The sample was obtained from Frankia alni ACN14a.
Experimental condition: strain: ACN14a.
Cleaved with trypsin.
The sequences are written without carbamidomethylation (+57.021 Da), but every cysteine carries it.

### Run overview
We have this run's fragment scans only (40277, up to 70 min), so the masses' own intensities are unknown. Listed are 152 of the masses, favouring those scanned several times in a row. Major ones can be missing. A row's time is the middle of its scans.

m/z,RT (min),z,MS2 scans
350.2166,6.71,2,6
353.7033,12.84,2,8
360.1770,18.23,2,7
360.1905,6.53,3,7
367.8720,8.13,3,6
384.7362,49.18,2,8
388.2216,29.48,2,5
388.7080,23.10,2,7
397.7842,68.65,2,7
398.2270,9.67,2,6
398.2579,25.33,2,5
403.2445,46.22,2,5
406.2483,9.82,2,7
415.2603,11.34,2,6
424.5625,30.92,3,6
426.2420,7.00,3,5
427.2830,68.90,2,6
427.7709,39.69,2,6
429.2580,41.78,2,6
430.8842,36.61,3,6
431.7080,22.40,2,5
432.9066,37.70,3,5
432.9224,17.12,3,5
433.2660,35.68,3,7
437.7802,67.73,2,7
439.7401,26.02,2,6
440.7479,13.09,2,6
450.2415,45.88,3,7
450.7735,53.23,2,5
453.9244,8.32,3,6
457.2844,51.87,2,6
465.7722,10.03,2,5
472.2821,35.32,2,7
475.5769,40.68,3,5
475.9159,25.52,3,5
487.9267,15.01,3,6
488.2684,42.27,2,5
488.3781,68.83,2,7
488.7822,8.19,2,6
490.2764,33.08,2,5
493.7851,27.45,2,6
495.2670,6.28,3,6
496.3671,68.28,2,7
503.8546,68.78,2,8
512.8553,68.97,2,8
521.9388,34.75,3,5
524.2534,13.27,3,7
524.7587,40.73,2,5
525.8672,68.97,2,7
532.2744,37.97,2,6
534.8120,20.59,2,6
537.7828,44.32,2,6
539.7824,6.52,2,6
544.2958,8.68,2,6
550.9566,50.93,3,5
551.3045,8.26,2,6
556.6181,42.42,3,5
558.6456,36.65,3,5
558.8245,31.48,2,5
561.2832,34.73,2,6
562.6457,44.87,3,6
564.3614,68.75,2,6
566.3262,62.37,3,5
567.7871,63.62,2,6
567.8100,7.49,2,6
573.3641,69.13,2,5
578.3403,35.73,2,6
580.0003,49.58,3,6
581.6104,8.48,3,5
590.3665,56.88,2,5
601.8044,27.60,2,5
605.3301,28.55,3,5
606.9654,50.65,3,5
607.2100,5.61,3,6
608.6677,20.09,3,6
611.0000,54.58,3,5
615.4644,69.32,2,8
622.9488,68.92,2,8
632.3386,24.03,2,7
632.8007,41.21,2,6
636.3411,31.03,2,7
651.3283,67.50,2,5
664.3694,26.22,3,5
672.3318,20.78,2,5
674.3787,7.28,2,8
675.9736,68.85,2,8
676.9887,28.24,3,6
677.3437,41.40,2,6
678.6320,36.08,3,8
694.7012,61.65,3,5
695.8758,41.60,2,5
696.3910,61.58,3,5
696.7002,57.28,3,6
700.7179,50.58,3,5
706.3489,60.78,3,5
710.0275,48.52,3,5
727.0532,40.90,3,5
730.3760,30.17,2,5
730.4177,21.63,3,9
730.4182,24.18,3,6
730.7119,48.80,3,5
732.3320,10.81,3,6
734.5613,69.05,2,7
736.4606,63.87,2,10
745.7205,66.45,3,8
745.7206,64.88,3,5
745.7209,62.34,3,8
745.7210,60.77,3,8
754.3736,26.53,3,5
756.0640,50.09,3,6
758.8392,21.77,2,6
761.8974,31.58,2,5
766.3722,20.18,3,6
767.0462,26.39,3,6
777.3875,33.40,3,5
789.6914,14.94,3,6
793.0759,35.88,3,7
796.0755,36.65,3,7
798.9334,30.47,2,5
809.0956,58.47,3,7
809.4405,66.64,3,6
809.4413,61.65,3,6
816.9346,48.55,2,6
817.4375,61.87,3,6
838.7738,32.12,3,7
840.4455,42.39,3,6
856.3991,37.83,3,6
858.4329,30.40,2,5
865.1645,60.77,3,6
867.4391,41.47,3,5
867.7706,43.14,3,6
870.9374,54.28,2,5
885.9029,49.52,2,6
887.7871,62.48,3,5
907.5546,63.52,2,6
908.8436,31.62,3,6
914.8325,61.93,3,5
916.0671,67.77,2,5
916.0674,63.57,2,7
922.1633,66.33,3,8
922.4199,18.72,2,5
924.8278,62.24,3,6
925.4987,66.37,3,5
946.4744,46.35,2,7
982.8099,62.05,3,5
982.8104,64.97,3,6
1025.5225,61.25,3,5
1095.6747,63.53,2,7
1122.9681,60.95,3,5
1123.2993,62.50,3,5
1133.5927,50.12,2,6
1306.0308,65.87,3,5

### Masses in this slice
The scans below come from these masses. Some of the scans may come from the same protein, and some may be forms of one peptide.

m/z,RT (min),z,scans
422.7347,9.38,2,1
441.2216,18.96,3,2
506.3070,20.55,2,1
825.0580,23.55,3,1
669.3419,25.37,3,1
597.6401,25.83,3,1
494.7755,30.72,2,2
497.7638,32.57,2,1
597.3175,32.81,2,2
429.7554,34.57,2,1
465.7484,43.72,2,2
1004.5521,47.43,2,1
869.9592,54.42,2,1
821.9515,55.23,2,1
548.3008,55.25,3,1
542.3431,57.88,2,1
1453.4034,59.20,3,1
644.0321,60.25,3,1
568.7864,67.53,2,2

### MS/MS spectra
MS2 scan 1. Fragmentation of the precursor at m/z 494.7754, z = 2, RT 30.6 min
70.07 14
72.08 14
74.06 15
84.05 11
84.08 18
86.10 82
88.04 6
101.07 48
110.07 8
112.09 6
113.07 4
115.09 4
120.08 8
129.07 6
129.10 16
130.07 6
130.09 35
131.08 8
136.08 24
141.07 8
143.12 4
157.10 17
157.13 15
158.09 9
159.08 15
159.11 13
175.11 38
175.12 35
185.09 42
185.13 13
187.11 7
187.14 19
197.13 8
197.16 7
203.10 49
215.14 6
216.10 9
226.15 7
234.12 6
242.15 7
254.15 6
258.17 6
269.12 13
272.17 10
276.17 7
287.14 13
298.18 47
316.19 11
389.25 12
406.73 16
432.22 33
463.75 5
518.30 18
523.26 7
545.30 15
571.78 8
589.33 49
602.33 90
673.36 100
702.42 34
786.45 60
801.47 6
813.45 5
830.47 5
Peak identities: 175.12 -> y1, 432.22 -> y4, 545.30 -> y5, 602.33 -> y6, 673.36 -> y7, 786.45 -> y8, 203.10 -> b2, 316.19 -> b3, 158.09 -> y1-NH3, 287.14 -> y2-NH3, 185.09 -> b2-H2O, 298.18 -> b3-H2O, 74.06 -> a1, 175.11 -> a2, 101.07 -> AG-CO internal, 129.07 -> AG internal, 157.13 -> LA-CO internal, 185.13 -> LA internal, 187.14 -> TL-CO internal, 197.13 -> TL-H2O internal, 215.14 -> TL internal, 242.15 -> LAG internal, 84.05 -> E-H2O immonium, 86.10 -> L/I immonium, 112.09 -> R-NH3 immonium
Best candidate: TTLAGLGAER
Certainty: 0.99
From: Dehydrogenase/oxidoreductase (FRAAL0541, Q0RT85)

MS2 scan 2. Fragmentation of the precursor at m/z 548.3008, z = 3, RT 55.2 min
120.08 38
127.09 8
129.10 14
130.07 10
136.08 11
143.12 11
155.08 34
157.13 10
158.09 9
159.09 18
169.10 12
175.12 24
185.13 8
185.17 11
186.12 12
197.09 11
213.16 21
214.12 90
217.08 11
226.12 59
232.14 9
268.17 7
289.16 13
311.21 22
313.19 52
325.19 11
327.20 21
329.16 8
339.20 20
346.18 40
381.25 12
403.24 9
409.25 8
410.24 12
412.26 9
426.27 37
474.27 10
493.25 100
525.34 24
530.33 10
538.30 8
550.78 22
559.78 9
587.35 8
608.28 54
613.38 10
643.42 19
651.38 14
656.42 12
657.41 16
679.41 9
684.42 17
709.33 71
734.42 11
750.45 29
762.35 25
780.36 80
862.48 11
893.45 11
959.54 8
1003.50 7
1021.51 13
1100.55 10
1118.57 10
Peak identities: 175.12 -> y1, 232.14 -> y2, 289.16 -> y3, 346.18 -> y4, 493.25 -> y5, 608.28 -> y6, 709.33 -> y7, 780.36 -> y8, 893.45 -> y9, 1021.51 -> y11, 1118.57 -> y12, 559.78 -> y12^2, 214.12 -> b2, 313.19 -> b3, 426.27 -> b4, 525.34 -> b5, 679.41 -> b7, 750.45 -> b8, 158.09 -> y1-NH3, 329.16 -> y4-NH3, 762.35 -> y8-H2O, 1003.50 -> y11-H2O, 1100.55 -> y12-H2O, 550.78 -> y12-H2O^2, 197.09 -> b2-NH3, 409.25 -> b4-NH3, 186.12 -> a2, 127.09 -> PG-CO internal, 155.08 -> PG internal, 157.13 -> AI-CO internal, 185.13 -> AI internal, 185.17 -> VL-CO internal, 213.16 -> VL internal, 217.08 -> TD internal, 226.12 -> PGA internal, 325.19 -> VPGA internal, 327.20 -> NVL internal, 339.20 -> PGAI internal, 410.24 -> PGAIA internal, 120.08 -> F immonium
Best candidate: VNVLVPGAIATDFGGGR
Certainty: 0.99
From: Dehydrogenase/oxidoreductase (FRAAL0541, Q0RT85)

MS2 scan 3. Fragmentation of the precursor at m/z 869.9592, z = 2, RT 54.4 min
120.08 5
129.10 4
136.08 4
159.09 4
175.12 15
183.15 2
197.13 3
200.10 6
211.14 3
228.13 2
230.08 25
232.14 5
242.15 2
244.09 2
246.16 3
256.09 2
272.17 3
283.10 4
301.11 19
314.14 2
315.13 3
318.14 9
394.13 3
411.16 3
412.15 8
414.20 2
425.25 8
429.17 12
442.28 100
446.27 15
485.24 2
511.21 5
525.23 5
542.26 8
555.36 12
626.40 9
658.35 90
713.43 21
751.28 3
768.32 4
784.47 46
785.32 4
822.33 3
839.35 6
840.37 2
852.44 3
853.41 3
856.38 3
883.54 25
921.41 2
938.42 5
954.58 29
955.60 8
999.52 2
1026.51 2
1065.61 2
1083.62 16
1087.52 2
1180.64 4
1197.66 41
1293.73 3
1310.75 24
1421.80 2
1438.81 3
Peak identities: 175.12 -> y1, 232.14 -> y2, 442.28 -> y4, 555.36 -> y5, 626.40 -> y6, 713.43 -> y7, 784.47 -> y8, 883.54 -> y9, 954.58 -> y10, 1083.62 -> y11, 1197.66 -> y12, 1310.75 -> y13, 1438.81 -> y14, 230.08 -> b2, 301.11 -> b3, 429.17 -> b4, 542.26 -> b5, 856.38 -> b8, 425.25 -> y4-NH3, 1065.61 -> y11-H2O, 1180.64 -> y12-NH3, 1293.73 -> y13-NH3, 283.10 -> b3-H2O, 411.16 -> b4-H2O, 412.15 -> b4-NH3, 525.23 -> b5-NH3, 768.32 -> b7-NH3, 839.35 -> b8-NH3, 938.42 -> b9-NH3, 183.15 -> IP-CO internal, 200.10 -> AQ internal, 211.14 -> IP internal, 228.13 -> LN internal, 242.15 -> QL internal, 244.09 -> NE internal, 315.13 -> NEA internal, 414.20 -> NEAV internal, 485.24 -> QLNE internal
Best candidate: DNAQLNEAVASAIPLGR
Certainty: 0.99
From: Dehydrogenase/oxidoreductase (FRAAL0541, Q0RT85)

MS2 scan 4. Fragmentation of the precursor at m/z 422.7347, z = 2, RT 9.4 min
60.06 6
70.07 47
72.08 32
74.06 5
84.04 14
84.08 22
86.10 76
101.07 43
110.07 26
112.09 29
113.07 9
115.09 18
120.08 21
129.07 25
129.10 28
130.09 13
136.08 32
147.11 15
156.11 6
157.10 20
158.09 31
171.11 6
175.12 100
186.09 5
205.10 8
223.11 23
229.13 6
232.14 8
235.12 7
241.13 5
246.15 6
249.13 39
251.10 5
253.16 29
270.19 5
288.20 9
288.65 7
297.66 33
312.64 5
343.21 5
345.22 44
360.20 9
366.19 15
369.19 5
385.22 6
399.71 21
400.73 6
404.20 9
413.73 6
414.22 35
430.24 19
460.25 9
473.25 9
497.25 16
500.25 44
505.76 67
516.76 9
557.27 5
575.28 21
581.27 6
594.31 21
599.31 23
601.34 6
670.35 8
Peak identities: 175.12 -> y1, 246.15 -> y2, 345.22 -> y3, 460.25 -> y4, 575.28 -> y5, 366.19 -> y6^2, 270.19 -> b2, 385.22 -> b3, 500.25 -> b4, 599.31 -> b5, 670.35 -> b6, 158.09 -> y1-NH3, 229.13 -> y2-NH3, 557.27 -> y5-H2O, 253.16 -> b2-NH3, 413.73 -> p-H2O^2, 414.22 -> p-NH3^2, 171.11 -> VA internal, 72.08 -> V immonium, 86.10 -> L/I immonium, 112.09 -> R-NH3 immonium
Best candidate: IRDDVAR
Certainty: 0.99
From: Transcriptional regulator (GntR-family) (FRAAL0177, Q0RU87)

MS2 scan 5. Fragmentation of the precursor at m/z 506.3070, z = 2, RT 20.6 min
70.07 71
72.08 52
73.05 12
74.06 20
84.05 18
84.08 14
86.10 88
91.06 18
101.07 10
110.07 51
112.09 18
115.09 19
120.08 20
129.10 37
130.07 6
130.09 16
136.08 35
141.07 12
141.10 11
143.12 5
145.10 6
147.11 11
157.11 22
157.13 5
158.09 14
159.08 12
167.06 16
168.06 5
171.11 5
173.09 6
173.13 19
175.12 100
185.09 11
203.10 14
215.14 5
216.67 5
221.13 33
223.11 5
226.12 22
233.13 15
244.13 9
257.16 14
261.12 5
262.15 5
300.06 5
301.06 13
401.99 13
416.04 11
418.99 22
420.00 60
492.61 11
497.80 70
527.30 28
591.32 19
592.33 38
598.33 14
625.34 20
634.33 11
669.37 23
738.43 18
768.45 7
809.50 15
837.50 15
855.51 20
Peak identities: 175.12 -> y1, 855.51 -> y9, 625.34 -> b7, 738.43 -> b8, 837.50 -> b9, 157.11 -> y1-H2O, 158.09 -> y1-NH3, 257.16 -> y2-NH3, 809.50 -> a9, 497.80 -> p-NH3^2, 70.07 -> P immonium, 72.08 -> V immonium, 86.10 -> L/I immonium, 112.09 -> R-NH3 immonium
Best candidate: RGPSGGLIVR
Certainty: 0.75
From: Transcriptional regulator (GntR-family) (FRAAL0177, Q0RU87), if the peptide is right

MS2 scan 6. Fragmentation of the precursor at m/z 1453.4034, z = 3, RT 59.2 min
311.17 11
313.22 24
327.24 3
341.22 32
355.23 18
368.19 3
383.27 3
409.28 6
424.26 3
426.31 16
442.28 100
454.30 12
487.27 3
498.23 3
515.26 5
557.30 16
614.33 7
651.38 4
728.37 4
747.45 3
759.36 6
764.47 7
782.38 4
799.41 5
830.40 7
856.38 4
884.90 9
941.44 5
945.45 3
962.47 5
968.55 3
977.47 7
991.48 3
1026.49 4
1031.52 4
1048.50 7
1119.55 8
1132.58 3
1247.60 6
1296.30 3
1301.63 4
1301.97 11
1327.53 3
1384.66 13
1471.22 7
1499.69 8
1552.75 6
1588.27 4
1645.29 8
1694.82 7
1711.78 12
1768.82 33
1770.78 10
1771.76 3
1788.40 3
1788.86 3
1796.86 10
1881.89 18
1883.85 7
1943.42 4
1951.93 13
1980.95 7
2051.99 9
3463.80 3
Peak identities: -
Best candidate: no peptide assigned

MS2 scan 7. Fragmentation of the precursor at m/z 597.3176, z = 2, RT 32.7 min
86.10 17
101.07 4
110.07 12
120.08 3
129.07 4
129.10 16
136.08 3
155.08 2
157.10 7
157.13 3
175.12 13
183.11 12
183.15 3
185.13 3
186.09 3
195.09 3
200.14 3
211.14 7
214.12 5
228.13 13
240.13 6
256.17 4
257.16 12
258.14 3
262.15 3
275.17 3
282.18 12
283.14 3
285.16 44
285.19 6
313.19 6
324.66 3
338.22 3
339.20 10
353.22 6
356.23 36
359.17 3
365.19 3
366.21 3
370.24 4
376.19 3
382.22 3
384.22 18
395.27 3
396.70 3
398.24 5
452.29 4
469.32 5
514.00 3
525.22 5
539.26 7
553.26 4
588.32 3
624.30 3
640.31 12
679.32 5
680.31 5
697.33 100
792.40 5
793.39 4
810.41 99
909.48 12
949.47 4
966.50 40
Peak identities: 175.12 -> y1, 262.15 -> y2, 376.19 -> y3, 539.26 -> y4, 640.31 -> y5, 697.33 -> y6, 810.41 -> y7, 909.48 -> y8, 966.50 -> y9, 129.07 -> b2, 228.13 -> b3, 285.16 -> b4, 384.22 -> b5, 359.17 -> y3-NH3, 679.32 -> y6-H2O, 680.31 -> y6-NH3, 792.40 -> y7-H2O, 793.39 -> y7-NH3, 396.70 -> y7-H2O^2, 949.47 -> y9-NH3, 366.21 -> b5-H2O, 101.07 -> a2, 200.14 -> a3, 257.16 -> a4, 356.23 -> a5, 588.32 -> p-H2O^2, 129.10 -> GV-CO internal, 157.10 -> GV internal, 214.12 -> GVG internal, 256.17 -> VGV internal, 313.19 -> GVGV internal, 86.10 -> L/I immonium, 136.08 -> Y immonium
Best candidate: AGVGVIGTYNSR
Certainty: 0.99
From: Dehydrogenase/oxidoreductase (FRAAL0541, Q0RT85)

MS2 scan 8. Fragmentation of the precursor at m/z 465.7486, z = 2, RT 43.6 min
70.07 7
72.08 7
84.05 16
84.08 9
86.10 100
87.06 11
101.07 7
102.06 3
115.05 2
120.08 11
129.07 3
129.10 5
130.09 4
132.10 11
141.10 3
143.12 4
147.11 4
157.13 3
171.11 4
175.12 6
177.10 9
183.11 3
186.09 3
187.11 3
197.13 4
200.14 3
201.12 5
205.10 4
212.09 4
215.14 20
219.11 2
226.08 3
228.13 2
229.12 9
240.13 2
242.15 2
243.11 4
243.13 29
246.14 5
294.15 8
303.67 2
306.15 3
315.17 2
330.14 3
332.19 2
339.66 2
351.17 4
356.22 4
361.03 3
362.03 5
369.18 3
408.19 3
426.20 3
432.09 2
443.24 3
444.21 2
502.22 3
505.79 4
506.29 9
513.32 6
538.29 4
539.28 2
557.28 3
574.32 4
Peak identities: 132.10 -> y1, 246.14 -> y2, 243.13 -> b2, 356.22 -> b3, 228.13 -> y2-H2O, 229.12 -> y2-NH3, 539.28 -> b6-H2O, 215.14 -> a2, 115.05 -> GG internal, 183.11 -> LS-H2O internal, 186.09 -> GQ internal, 201.12 -> LS internal, 243.11 -> QN internal, 315.17 -> LSGG internal, 84.05 -> E-H2O immonium, 86.10 -> L/I immonium, 87.06 -> N immonium, 101.07 -> Q immonium, 102.06 -> E immonium
Best candidate: IELSGGQNL
Certainty: 0.95
From: Dehydrogenase/oxidoreductase (FRAAL0541, Q0RT85)

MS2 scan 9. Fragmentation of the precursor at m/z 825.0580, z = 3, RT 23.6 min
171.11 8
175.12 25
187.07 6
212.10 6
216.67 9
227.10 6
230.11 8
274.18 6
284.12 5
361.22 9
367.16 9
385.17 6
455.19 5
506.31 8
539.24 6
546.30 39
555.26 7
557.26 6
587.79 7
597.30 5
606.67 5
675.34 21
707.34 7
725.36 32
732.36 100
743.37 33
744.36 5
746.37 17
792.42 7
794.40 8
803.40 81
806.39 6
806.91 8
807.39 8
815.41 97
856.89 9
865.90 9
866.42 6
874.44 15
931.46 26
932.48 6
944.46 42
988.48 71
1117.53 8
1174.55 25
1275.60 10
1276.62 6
Peak identities: 175.12 -> y1, 274.18 -> y2, 361.22 -> y3, 546.30 -> y6, 675.34 -> y7, 732.36 -> y8, 803.40 -> y9, 874.44 -> y10, 931.46 -> y11, 988.48 -> y12, 1117.53 -> y13, 1174.55 -> y14, 587.79 -> y14^2, 1275.60 -> y15, 865.90 -> y20^2, 171.11 -> b2, 743.37 -> b9, 856.89 -> y20-H2O^2, 597.30 -> b7-H2O, 725.36 -> b9-H2O, 187.07 -> EG internal, 212.10 -> TQ-H2O internal, 227.10 -> PE internal, 230.11 -> TQ internal, 284.12 -> PEG internal, 385.17 -> PEGT internal, 557.26 -> PEGTAT internal
Best candidate: VATQGGTGAPEGTATGEGGAAGEGGASVR
Certainty: 0.99
From: Transcriptional regulator (GntR-family) (FRAAL0177, Q0RU87)

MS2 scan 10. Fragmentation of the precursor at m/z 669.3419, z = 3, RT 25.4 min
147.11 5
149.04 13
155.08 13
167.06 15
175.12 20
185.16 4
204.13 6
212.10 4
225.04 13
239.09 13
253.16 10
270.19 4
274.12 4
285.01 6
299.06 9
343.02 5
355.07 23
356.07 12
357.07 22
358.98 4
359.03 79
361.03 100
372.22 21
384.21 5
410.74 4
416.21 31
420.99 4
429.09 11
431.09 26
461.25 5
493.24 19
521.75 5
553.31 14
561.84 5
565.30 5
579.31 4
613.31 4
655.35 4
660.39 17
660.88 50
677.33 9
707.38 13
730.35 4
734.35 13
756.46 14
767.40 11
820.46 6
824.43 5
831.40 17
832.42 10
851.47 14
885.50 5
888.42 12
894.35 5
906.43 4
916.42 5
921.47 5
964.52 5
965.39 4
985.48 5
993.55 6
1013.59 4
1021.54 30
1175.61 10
Peak identities: 147.11 -> y1, 204.13 -> y2, 372.22 -> y4, 677.33 -> y7, 734.35 -> y8, 831.40 -> y9, 416.21 -> y9^2, 888.42 -> y10, 985.48 -> y11, 493.24 -> y11^2, 521.75 -> y12^2, 270.19 -> b2, 553.31 -> b5, 707.38 -> b7, 820.46 -> b8, 410.74 -> b8^2, 964.52 -> b10, 1021.54 -> b11, 1175.61 -> b13, 767.40 -> y9-CH4SO, 384.21 -> y9-CH4SO^2, 824.43 -> y10-CH4SO, 921.47 -> y11-CH4SO, 461.25 -> y11-CH4SO^2, 253.16 -> b2-NH3, 175.12 -> b3-H2O^2, 579.31 -> b13-H2O^2, 993.55 -> a11, 212.10 -> GPG internal
Best candidate: IRPGEPGLGSGPGPGGTM(+15.99)PAGK
Certainty: 0.99
From: Transcriptional regulator (GntR-family) (FRAAL0177, Q0RU87)

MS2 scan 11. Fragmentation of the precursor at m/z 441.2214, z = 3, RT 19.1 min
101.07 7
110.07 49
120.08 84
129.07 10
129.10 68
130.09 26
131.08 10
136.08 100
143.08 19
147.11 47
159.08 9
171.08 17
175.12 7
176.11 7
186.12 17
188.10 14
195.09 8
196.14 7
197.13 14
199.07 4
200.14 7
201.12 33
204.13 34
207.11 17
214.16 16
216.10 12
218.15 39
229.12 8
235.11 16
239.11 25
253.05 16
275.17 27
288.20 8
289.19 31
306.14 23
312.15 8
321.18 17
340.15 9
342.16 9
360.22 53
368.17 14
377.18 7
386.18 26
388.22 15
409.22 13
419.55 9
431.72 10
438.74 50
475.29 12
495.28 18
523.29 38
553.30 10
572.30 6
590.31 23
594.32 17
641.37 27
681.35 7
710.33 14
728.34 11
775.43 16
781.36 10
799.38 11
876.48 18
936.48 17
Peak identities: 147.11 -> y1, 218.15 -> y2, 289.19 -> y3, 360.22 -> y4, 523.29 -> y5, 594.32 -> y6, 681.35 -> y7, 936.48 -> y10, 386.18 -> b3, 728.34 -> b7, 799.38 -> b8, 129.10 -> y1-H2O, 130.09 -> y1-NH3, 200.14 -> y2-H2O, 201.12 -> y2-NH3, 368.17 -> b3-H2O, 312.15 -> b6-H2O^2, 710.33 -> b7-H2O, 781.36 -> b8-H2O, 131.08 -> GT-CO internal, 143.08 -> AA internal, 159.08 -> GT internal, 207.11 -> AY-CO internal, 235.11 -> AY internal, 239.11 -> TH internal, 306.14 -> AYA internal, 377.18 -> AYAA internal, 110.07 -> H immonium, 120.08 -> F immonium, 136.08 -> Y immonium
Best candidate: FTHPGTSAYAAAK
Certainty: 0.99
From: Dehydrogenase/oxidoreductase (FRAAL0541, Q0RT85)
Probable co-eluting peptide: NTDITGKDSLAGK, 3+, precursor 440.56. Ions: 204.13 -> y2, 216.10 -> b2, 275.17 -> y3, 475.29 -> y5, 590.31 -> y6, 775.43 -> y8, 876.48 -> y9

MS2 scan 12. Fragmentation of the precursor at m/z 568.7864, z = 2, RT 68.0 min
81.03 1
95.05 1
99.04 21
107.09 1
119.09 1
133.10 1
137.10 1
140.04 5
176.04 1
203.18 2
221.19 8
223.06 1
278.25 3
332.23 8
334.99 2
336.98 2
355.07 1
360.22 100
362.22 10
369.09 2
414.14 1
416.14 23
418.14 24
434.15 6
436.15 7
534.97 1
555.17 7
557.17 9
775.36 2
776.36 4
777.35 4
Peak identities: -
Best candidate: not identified

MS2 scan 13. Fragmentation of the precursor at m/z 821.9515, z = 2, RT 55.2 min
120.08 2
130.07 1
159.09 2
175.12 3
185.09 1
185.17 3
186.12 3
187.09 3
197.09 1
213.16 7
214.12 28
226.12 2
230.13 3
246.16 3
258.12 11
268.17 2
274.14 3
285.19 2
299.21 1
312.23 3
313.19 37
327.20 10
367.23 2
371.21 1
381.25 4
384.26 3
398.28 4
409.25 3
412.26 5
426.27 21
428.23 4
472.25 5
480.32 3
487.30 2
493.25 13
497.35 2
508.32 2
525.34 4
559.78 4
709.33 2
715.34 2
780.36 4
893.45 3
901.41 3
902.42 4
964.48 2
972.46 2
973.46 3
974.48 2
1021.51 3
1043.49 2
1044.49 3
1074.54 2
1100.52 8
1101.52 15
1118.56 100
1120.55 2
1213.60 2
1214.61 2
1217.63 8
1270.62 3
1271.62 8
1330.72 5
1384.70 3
Same neutral mass as scan 2, in a different charge state and at about the same time. Recurring here: scan 2's y1, y5, y7, y8, y9, y11, y12 and y12^2.
Peak identities: 175.12 -> y1, 493.25 -> y5, 709.33 -> y7, 780.36 -> y8, 893.45 -> y9, 964.48 -> y10, 1021.51 -> y11, 1118.56 -> y12, 559.78 -> y12^2, 1217.63 -> y13, 1330.72 -> y14, 214.12 -> b2, 313.19 -> b3, 426.27 -> b4, 525.34 -> b5, 197.09 -> b2-NH3, 409.25 -> b4-NH3, 508.32 -> b5-NH3, 186.12 -> a2, 285.19 -> a3, 398.28 -> a4, 185.17 -> VL-CO internal, 213.16 -> VL internal, 226.12 -> PGA internal, 312.23 -> VLV internal, 327.20 -> NVL internal, 367.23 -> LVPG internal, 120.08 -> F immonium
Best candidate: VNVLVPGAIATDFGGGR
Certainty: 0.99
From: Dehydrogenase/oxidoreductase (FRAAL0541, Q0RT85)
Probable co-eluting peptide: AWLGIGAAWNEPEAR, 2+, precursor 820.91. Ions: 246.16 -> y2, 258.12 -> b2, 371.21 -> b3, 428.23 -> b4, 472.25 -> y4, 715.34 -> y6, 901.41 -> y7, 972.46 -> y8, 1043.49 -> y9, 1213.60 -> y11, 1270.62 -> y12

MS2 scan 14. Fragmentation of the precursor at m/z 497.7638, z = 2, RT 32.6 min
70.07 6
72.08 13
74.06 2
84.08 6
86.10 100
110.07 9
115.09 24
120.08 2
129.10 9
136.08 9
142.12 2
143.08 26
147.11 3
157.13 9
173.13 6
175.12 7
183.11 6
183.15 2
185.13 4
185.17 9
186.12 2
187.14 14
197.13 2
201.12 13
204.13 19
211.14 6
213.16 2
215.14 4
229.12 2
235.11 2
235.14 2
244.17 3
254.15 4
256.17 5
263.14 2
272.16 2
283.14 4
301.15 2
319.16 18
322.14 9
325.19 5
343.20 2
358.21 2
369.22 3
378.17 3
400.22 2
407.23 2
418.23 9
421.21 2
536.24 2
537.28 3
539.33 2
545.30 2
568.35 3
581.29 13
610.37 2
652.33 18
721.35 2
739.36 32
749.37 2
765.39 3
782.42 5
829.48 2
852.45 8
Peak identities: 147.11 -> y1, 204.13 -> y2, 319.16 -> y3, 418.23 -> y4, 581.29 -> y5, 652.33 -> y6, 739.36 -> y7, 852.45 -> y8, 143.08 -> b2, 256.17 -> b3, 343.20 -> b4, 129.10 -> y1-H2O, 186.12 -> y2-H2O, 301.15 -> y3-H2O, 400.22 -> y4-H2O, 721.35 -> y7-H2O, 325.19 -> b4-H2O, 115.09 -> a2, 157.13 -> AL-CO internal, 173.13 -> LS-CO internal, 183.11 -> LS-H2O internal, 185.13 -> AL internal, 201.12 -> LS internal, 235.11 -> AY internal, 235.14 -> YV-CO internal, 263.14 -> YV internal, 322.14 -> SAY internal, 378.17 -> YVD internal, 421.21 -> SAYV internal, 72.08 -> V immonium, 84.08 -> K-NH3 immonium, 86.10 -> L/I immonium, 136.08 -> Y immonium
Best candidate: AALSAYVDGK
Certainty: 0.99
From: Uncharacterized protein (FRAAL0514, Q0RTB2)

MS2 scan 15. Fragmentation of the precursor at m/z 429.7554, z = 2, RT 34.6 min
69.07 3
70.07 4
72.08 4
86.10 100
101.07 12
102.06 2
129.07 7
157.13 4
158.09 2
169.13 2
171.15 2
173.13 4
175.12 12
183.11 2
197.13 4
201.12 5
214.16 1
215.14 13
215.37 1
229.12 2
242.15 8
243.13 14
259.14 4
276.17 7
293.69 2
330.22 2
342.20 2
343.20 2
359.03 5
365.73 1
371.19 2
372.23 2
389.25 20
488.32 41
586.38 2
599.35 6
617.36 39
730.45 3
Peak identities: 175.12 -> y1, 276.17 -> y2, 389.25 -> y3, 488.32 -> y4, 617.36 -> y5, 730.45 -> y6, 365.73 -> y6^2, 129.07 -> b2, 242.15 -> b3, 371.19 -> b4, 158.09 -> y1-NH3, 259.14 -> y2-NH3, 372.23 -> y3-NH3, 599.35 -> y5-H2O, 101.07 -> a2, 214.16 -> a3, 343.20 -> a4, 197.13 -> LT-H2O internal, 201.12 -> EV-CO internal, 215.14 -> LT internal, 229.12 -> EV internal, 243.13 -> IE internal, 342.20 -> IEV internal, 72.08 -> V immonium, 86.10 -> L/I immonium, 102.06 -> E immonium
Best candidate: GAIEVLTR
Certainty: 0.99
From: Dehydrogenase/oxidoreductase (FRAAL0541, Q0RT85)

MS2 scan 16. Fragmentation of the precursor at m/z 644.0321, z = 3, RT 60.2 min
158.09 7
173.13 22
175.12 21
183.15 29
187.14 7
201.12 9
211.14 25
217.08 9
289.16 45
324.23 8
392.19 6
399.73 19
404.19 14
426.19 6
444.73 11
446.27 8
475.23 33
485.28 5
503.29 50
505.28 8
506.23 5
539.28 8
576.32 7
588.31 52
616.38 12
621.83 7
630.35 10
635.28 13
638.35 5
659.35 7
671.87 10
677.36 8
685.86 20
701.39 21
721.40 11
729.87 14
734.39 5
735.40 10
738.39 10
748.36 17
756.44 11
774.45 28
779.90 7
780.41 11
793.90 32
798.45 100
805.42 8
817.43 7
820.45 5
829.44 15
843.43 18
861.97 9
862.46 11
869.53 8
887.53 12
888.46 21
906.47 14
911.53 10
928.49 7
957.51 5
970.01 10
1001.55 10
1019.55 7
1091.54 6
Peak identities: 175.12 -> y1, 289.16 -> y3, 404.19 -> y4, 475.23 -> y5, 588.31 -> y6, 701.39 -> y7, 798.45 -> y8, 399.73 -> y8^2, 911.53 -> y9, 576.32 -> b5, 677.36 -> b6, 805.42 -> b7, 906.47 -> b8, 1019.55 -> b9, 158.09 -> y1-NH3, 659.35 -> b6-H2O, 888.46 -> b8-H2O, 1001.55 -> b9-H2O, 183.15 -> LP-CO internal, 211.14 -> LP internal, 324.23 -> LLP internal, 392.19 -> PFF internal, 505.28 -> PFFL internal, 734.39 -> PFFLTQ internal
Best candidate: APFFLTQTLLPLLADGGR
Certainty: 0.99
From: Dehydrogenase/oxidoreductase (FRAAL0541, Q0RT85)

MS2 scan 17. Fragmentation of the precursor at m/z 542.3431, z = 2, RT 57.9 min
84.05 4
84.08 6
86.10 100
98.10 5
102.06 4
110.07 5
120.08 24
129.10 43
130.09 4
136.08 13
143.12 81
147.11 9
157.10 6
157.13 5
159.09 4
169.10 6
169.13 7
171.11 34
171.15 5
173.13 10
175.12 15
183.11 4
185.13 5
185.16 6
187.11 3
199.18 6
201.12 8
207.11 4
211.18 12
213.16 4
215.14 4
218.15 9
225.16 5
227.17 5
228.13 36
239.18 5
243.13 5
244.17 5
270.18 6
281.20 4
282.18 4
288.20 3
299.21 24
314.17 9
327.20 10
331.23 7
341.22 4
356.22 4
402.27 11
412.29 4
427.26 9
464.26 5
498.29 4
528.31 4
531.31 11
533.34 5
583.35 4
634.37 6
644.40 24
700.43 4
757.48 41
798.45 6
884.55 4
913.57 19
Peak identities: 147.11 -> y1, 218.15 -> y2, 331.23 -> y3, 402.27 -> y4, 531.31 -> y5, 644.40 -> y6, 757.48 -> y7, 913.57 -> y9, 171.11 -> b2, 228.13 -> b3, 327.20 -> b4, 129.10 -> y1-H2O, 130.09 -> y1-NH3, 201.12 -> y2-NH3, 143.12 -> a2, 299.21 -> a4, 533.34 -> p-H2O^2, 157.10 -> GV internal, 157.13 -> AL-CO internal, 185.13 -> AL internal, 185.16 -> VL-CO internal, 199.18 -> LL-CO internal, 213.16 -> VL internal, 215.14 -> LE-CO internal, 227.17 -> LL internal, 243.13 -> LE internal, 270.18 -> LGV internal, 314.17 -> LEA internal, 356.22 -> LLE internal, 427.26 -> LLEA internal, 84.05 -> E-H2O immonium, 84.08 -> K-NH3 immonium, 86.10 -> L/I immonium, 102.06 -> E immonium
Best candidate: GLGVLLEALAK
Certainty: 0.99
From: Glycosyl transferase (FRAAL0025, Q0RUN1)

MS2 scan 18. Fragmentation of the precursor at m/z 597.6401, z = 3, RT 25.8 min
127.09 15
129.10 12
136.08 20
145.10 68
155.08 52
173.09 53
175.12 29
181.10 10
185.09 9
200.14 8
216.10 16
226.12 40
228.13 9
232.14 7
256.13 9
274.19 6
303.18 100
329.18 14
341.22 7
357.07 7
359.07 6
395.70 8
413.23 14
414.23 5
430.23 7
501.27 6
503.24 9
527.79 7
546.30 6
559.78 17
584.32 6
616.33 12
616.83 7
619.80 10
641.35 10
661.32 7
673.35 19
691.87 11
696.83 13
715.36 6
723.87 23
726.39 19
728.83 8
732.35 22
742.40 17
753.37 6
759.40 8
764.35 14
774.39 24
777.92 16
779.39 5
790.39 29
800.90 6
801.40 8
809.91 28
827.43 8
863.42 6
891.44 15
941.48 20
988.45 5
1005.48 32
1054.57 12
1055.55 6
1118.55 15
Peak identities: 175.12 -> y1, 303.18 -> y2, 546.30 -> y4, 790.39 -> y6, 395.70 -> y6^2, 891.44 -> y7, 1005.48 -> y8, 503.24 -> y8^2, 1118.55 -> y9, 559.78 -> y9^2, 616.33 -> y10^2, 723.87 -> y12^2, 774.39 -> y13^2, 809.91 -> y14^2, 173.09 -> b2, 673.35 -> b7, 726.39 -> y6-CH4SO, 827.43 -> y7-CH4SO, 941.48 -> y8-CH4SO, 988.45 -> y8-NH3, 1054.57 -> y9-CH4SO, 527.79 -> y9-CH4SO^2, 584.32 -> y10-CH4SO^2, 691.87 -> y12-CH4SO^2, 715.36 -> y12-NH3^2, 742.40 -> y13-CH4SO^2, 777.92 -> y14-CH4SO^2, 800.90 -> y14-H2O^2, 801.40 -> y14-NH3^2, 155.08 -> b2-H2O, 226.12 -> b3-H2O, 145.10 -> a2, 200.14 -> NL-CO internal, 216.10 -> TN internal, 228.13 -> NL internal, 329.18 -> TNL internal, 341.22 -> NLL internal, 430.23 -> TTNL internal
Best candidate: ATATTNLLNTPM(+15.99)KDQR
Certainty: 0.99
From: Uncharacterized protein (FRAAL0514, Q0RTB2)

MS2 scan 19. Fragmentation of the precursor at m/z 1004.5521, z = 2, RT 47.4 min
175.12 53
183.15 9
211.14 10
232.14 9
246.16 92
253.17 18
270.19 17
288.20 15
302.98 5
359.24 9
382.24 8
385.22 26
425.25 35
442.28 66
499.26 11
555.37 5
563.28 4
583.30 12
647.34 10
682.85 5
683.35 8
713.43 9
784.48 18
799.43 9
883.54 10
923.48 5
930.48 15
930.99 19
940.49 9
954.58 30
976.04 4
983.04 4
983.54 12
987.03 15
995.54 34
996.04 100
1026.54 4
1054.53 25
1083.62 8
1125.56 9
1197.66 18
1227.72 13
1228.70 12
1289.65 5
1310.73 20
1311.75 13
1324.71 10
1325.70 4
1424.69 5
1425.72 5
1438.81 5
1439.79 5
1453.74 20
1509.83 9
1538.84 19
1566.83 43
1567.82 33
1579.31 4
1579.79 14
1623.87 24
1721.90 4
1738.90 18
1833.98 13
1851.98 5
Relative to scan 3, the neutral mass is about 269.19 Da heavier. The peaks in common include that scan's y7, y8, y9, y10, y11, y12, y13 and y14. Moved by the same mass: that scan's b2 to 499.26 (b4 here), b8 to 1125.56 (b10 here).
Peak identities: 175.12 -> y1, 232.14 -> y2, 442.28 -> y4, 555.37 -> y5, 713.43 -> y7, 784.48 -> y8, 883.54 -> y9, 954.58 -> y10, 1083.62 -> y11, 1197.66 -> y12, 1310.73 -> y13, 1438.81 -> y14, 1509.83 -> y15, 1623.87 -> y16, 1738.90 -> y17, 270.19 -> b2, 385.22 -> b3, 499.26 -> b4, 1054.53 -> b9, 1125.56 -> b10, 563.28 -> b10^2, 1453.74 -> b14, 1566.83 -> b15, 1833.98 -> b18, 425.25 -> y4-NH3, 1721.90 -> y17-NH3, 253.17 -> b2-NH3, 682.85 -> b13-H2O^2, 683.35 -> b13-NH3^2, 1026.54 -> a9, 1538.84 -> a15, 995.54 -> p-H2O^2, 996.04 -> p-NH3^2, 183.15 -> IP-CO internal, 211.14 -> IP internal
Best candidate: LRDNAQLNEAVASAIPLGR
Certainty: 0.99
From: Dehydrogenase/oxidoreductase (FRAAL0541, Q0RT85)

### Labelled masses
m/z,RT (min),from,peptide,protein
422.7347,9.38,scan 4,IRDDVAR,Transcriptional regulator (GntR-family) (Q0RU87)
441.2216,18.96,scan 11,FTHPGTSAYAAAK,Dehydrogenase/oxidoreductase (Q0RT85)
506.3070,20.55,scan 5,RGPSGGLIVR (uncertain),"Transcriptional regulator (GntR-family) (Q0RU87), if the peptide is right"
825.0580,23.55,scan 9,VATQGGTGAPEGTATGEGGAAGEGGASVR,Transcriptional regulator (GntR-family) (Q0RU87)
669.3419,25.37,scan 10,IRPGEPGLGSGPGPGGTM(+15.99)PAGK,Transcriptional regulator (GntR-family) (Q0RU87)
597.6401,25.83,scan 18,ATATTNLLNTPM(+15.99)KDQR,Uncharacterized protein (Q0RTB2)
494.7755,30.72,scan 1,TTLAGLGAER,Dehydrogenase/oxidoreductase (Q0RT85)
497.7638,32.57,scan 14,AALSAYVDGK,Uncharacterized protein (Q0RTB2)
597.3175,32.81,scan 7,AGVGVIGTYNSR,Dehydrogenase/oxidoreductase (Q0RT85)
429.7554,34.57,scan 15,GAIEVLTR,Dehydrogenase/oxidoreductase (Q0RT85)
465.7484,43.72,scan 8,IELSGGQNL,Dehydrogenase/oxidoreductase (Q0RT85)
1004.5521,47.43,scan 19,LRDNAQLNEAVASAIPLGR,Dehydrogenase/oxidoreductase (Q0RT85)
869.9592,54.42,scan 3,DNAQLNEAVASAIPLGR,Dehydrogenase/oxidoreductase (Q0RT85)
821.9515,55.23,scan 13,VNVLVPGAIATDFGGGR,Dehydrogenase/oxidoreductase (Q0RT85)
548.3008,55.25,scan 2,VNVLVPGAIATDFGGGR,Dehydrogenase/oxidoreductase (Q0RT85)
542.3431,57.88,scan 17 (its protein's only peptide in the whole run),GLGVLLEALAK,Glycosyl transferase (Q0RUN1) (rests on one peptide)
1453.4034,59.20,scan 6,unknown,-
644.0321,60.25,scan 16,APFFLTQTLLPLLADGGR,Dehydrogenase/oxidoreductase (Q0RT85)
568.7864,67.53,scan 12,unknown,-

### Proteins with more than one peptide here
- Scans 1, 2, 3, 7, 8, 11, 13, 15, 16 and 19: 9 peptides of Dehydrogenase/oxidoreductase (FRAAL0541, Q0RT85). These scans cover residues 8-19, 59-68, 102-119, 130-150, 163-198 and 225-233 of its 233 residues.
- Scans 4, 9 and 10: 3 peptides of Transcriptional regulator (GntR-family) (FRAAL0177, Q0RU87). These scans cover residues 282-310, 316-337 and 346-352 of its 567 residues. Scan 5 may belong here too.
- Scans 14 and 18: 2 peptides of Uncharacterized protein (FRAAL0514, Q0RTB2). These scans cover residues 5-20 and 27-36 of its 55 residues.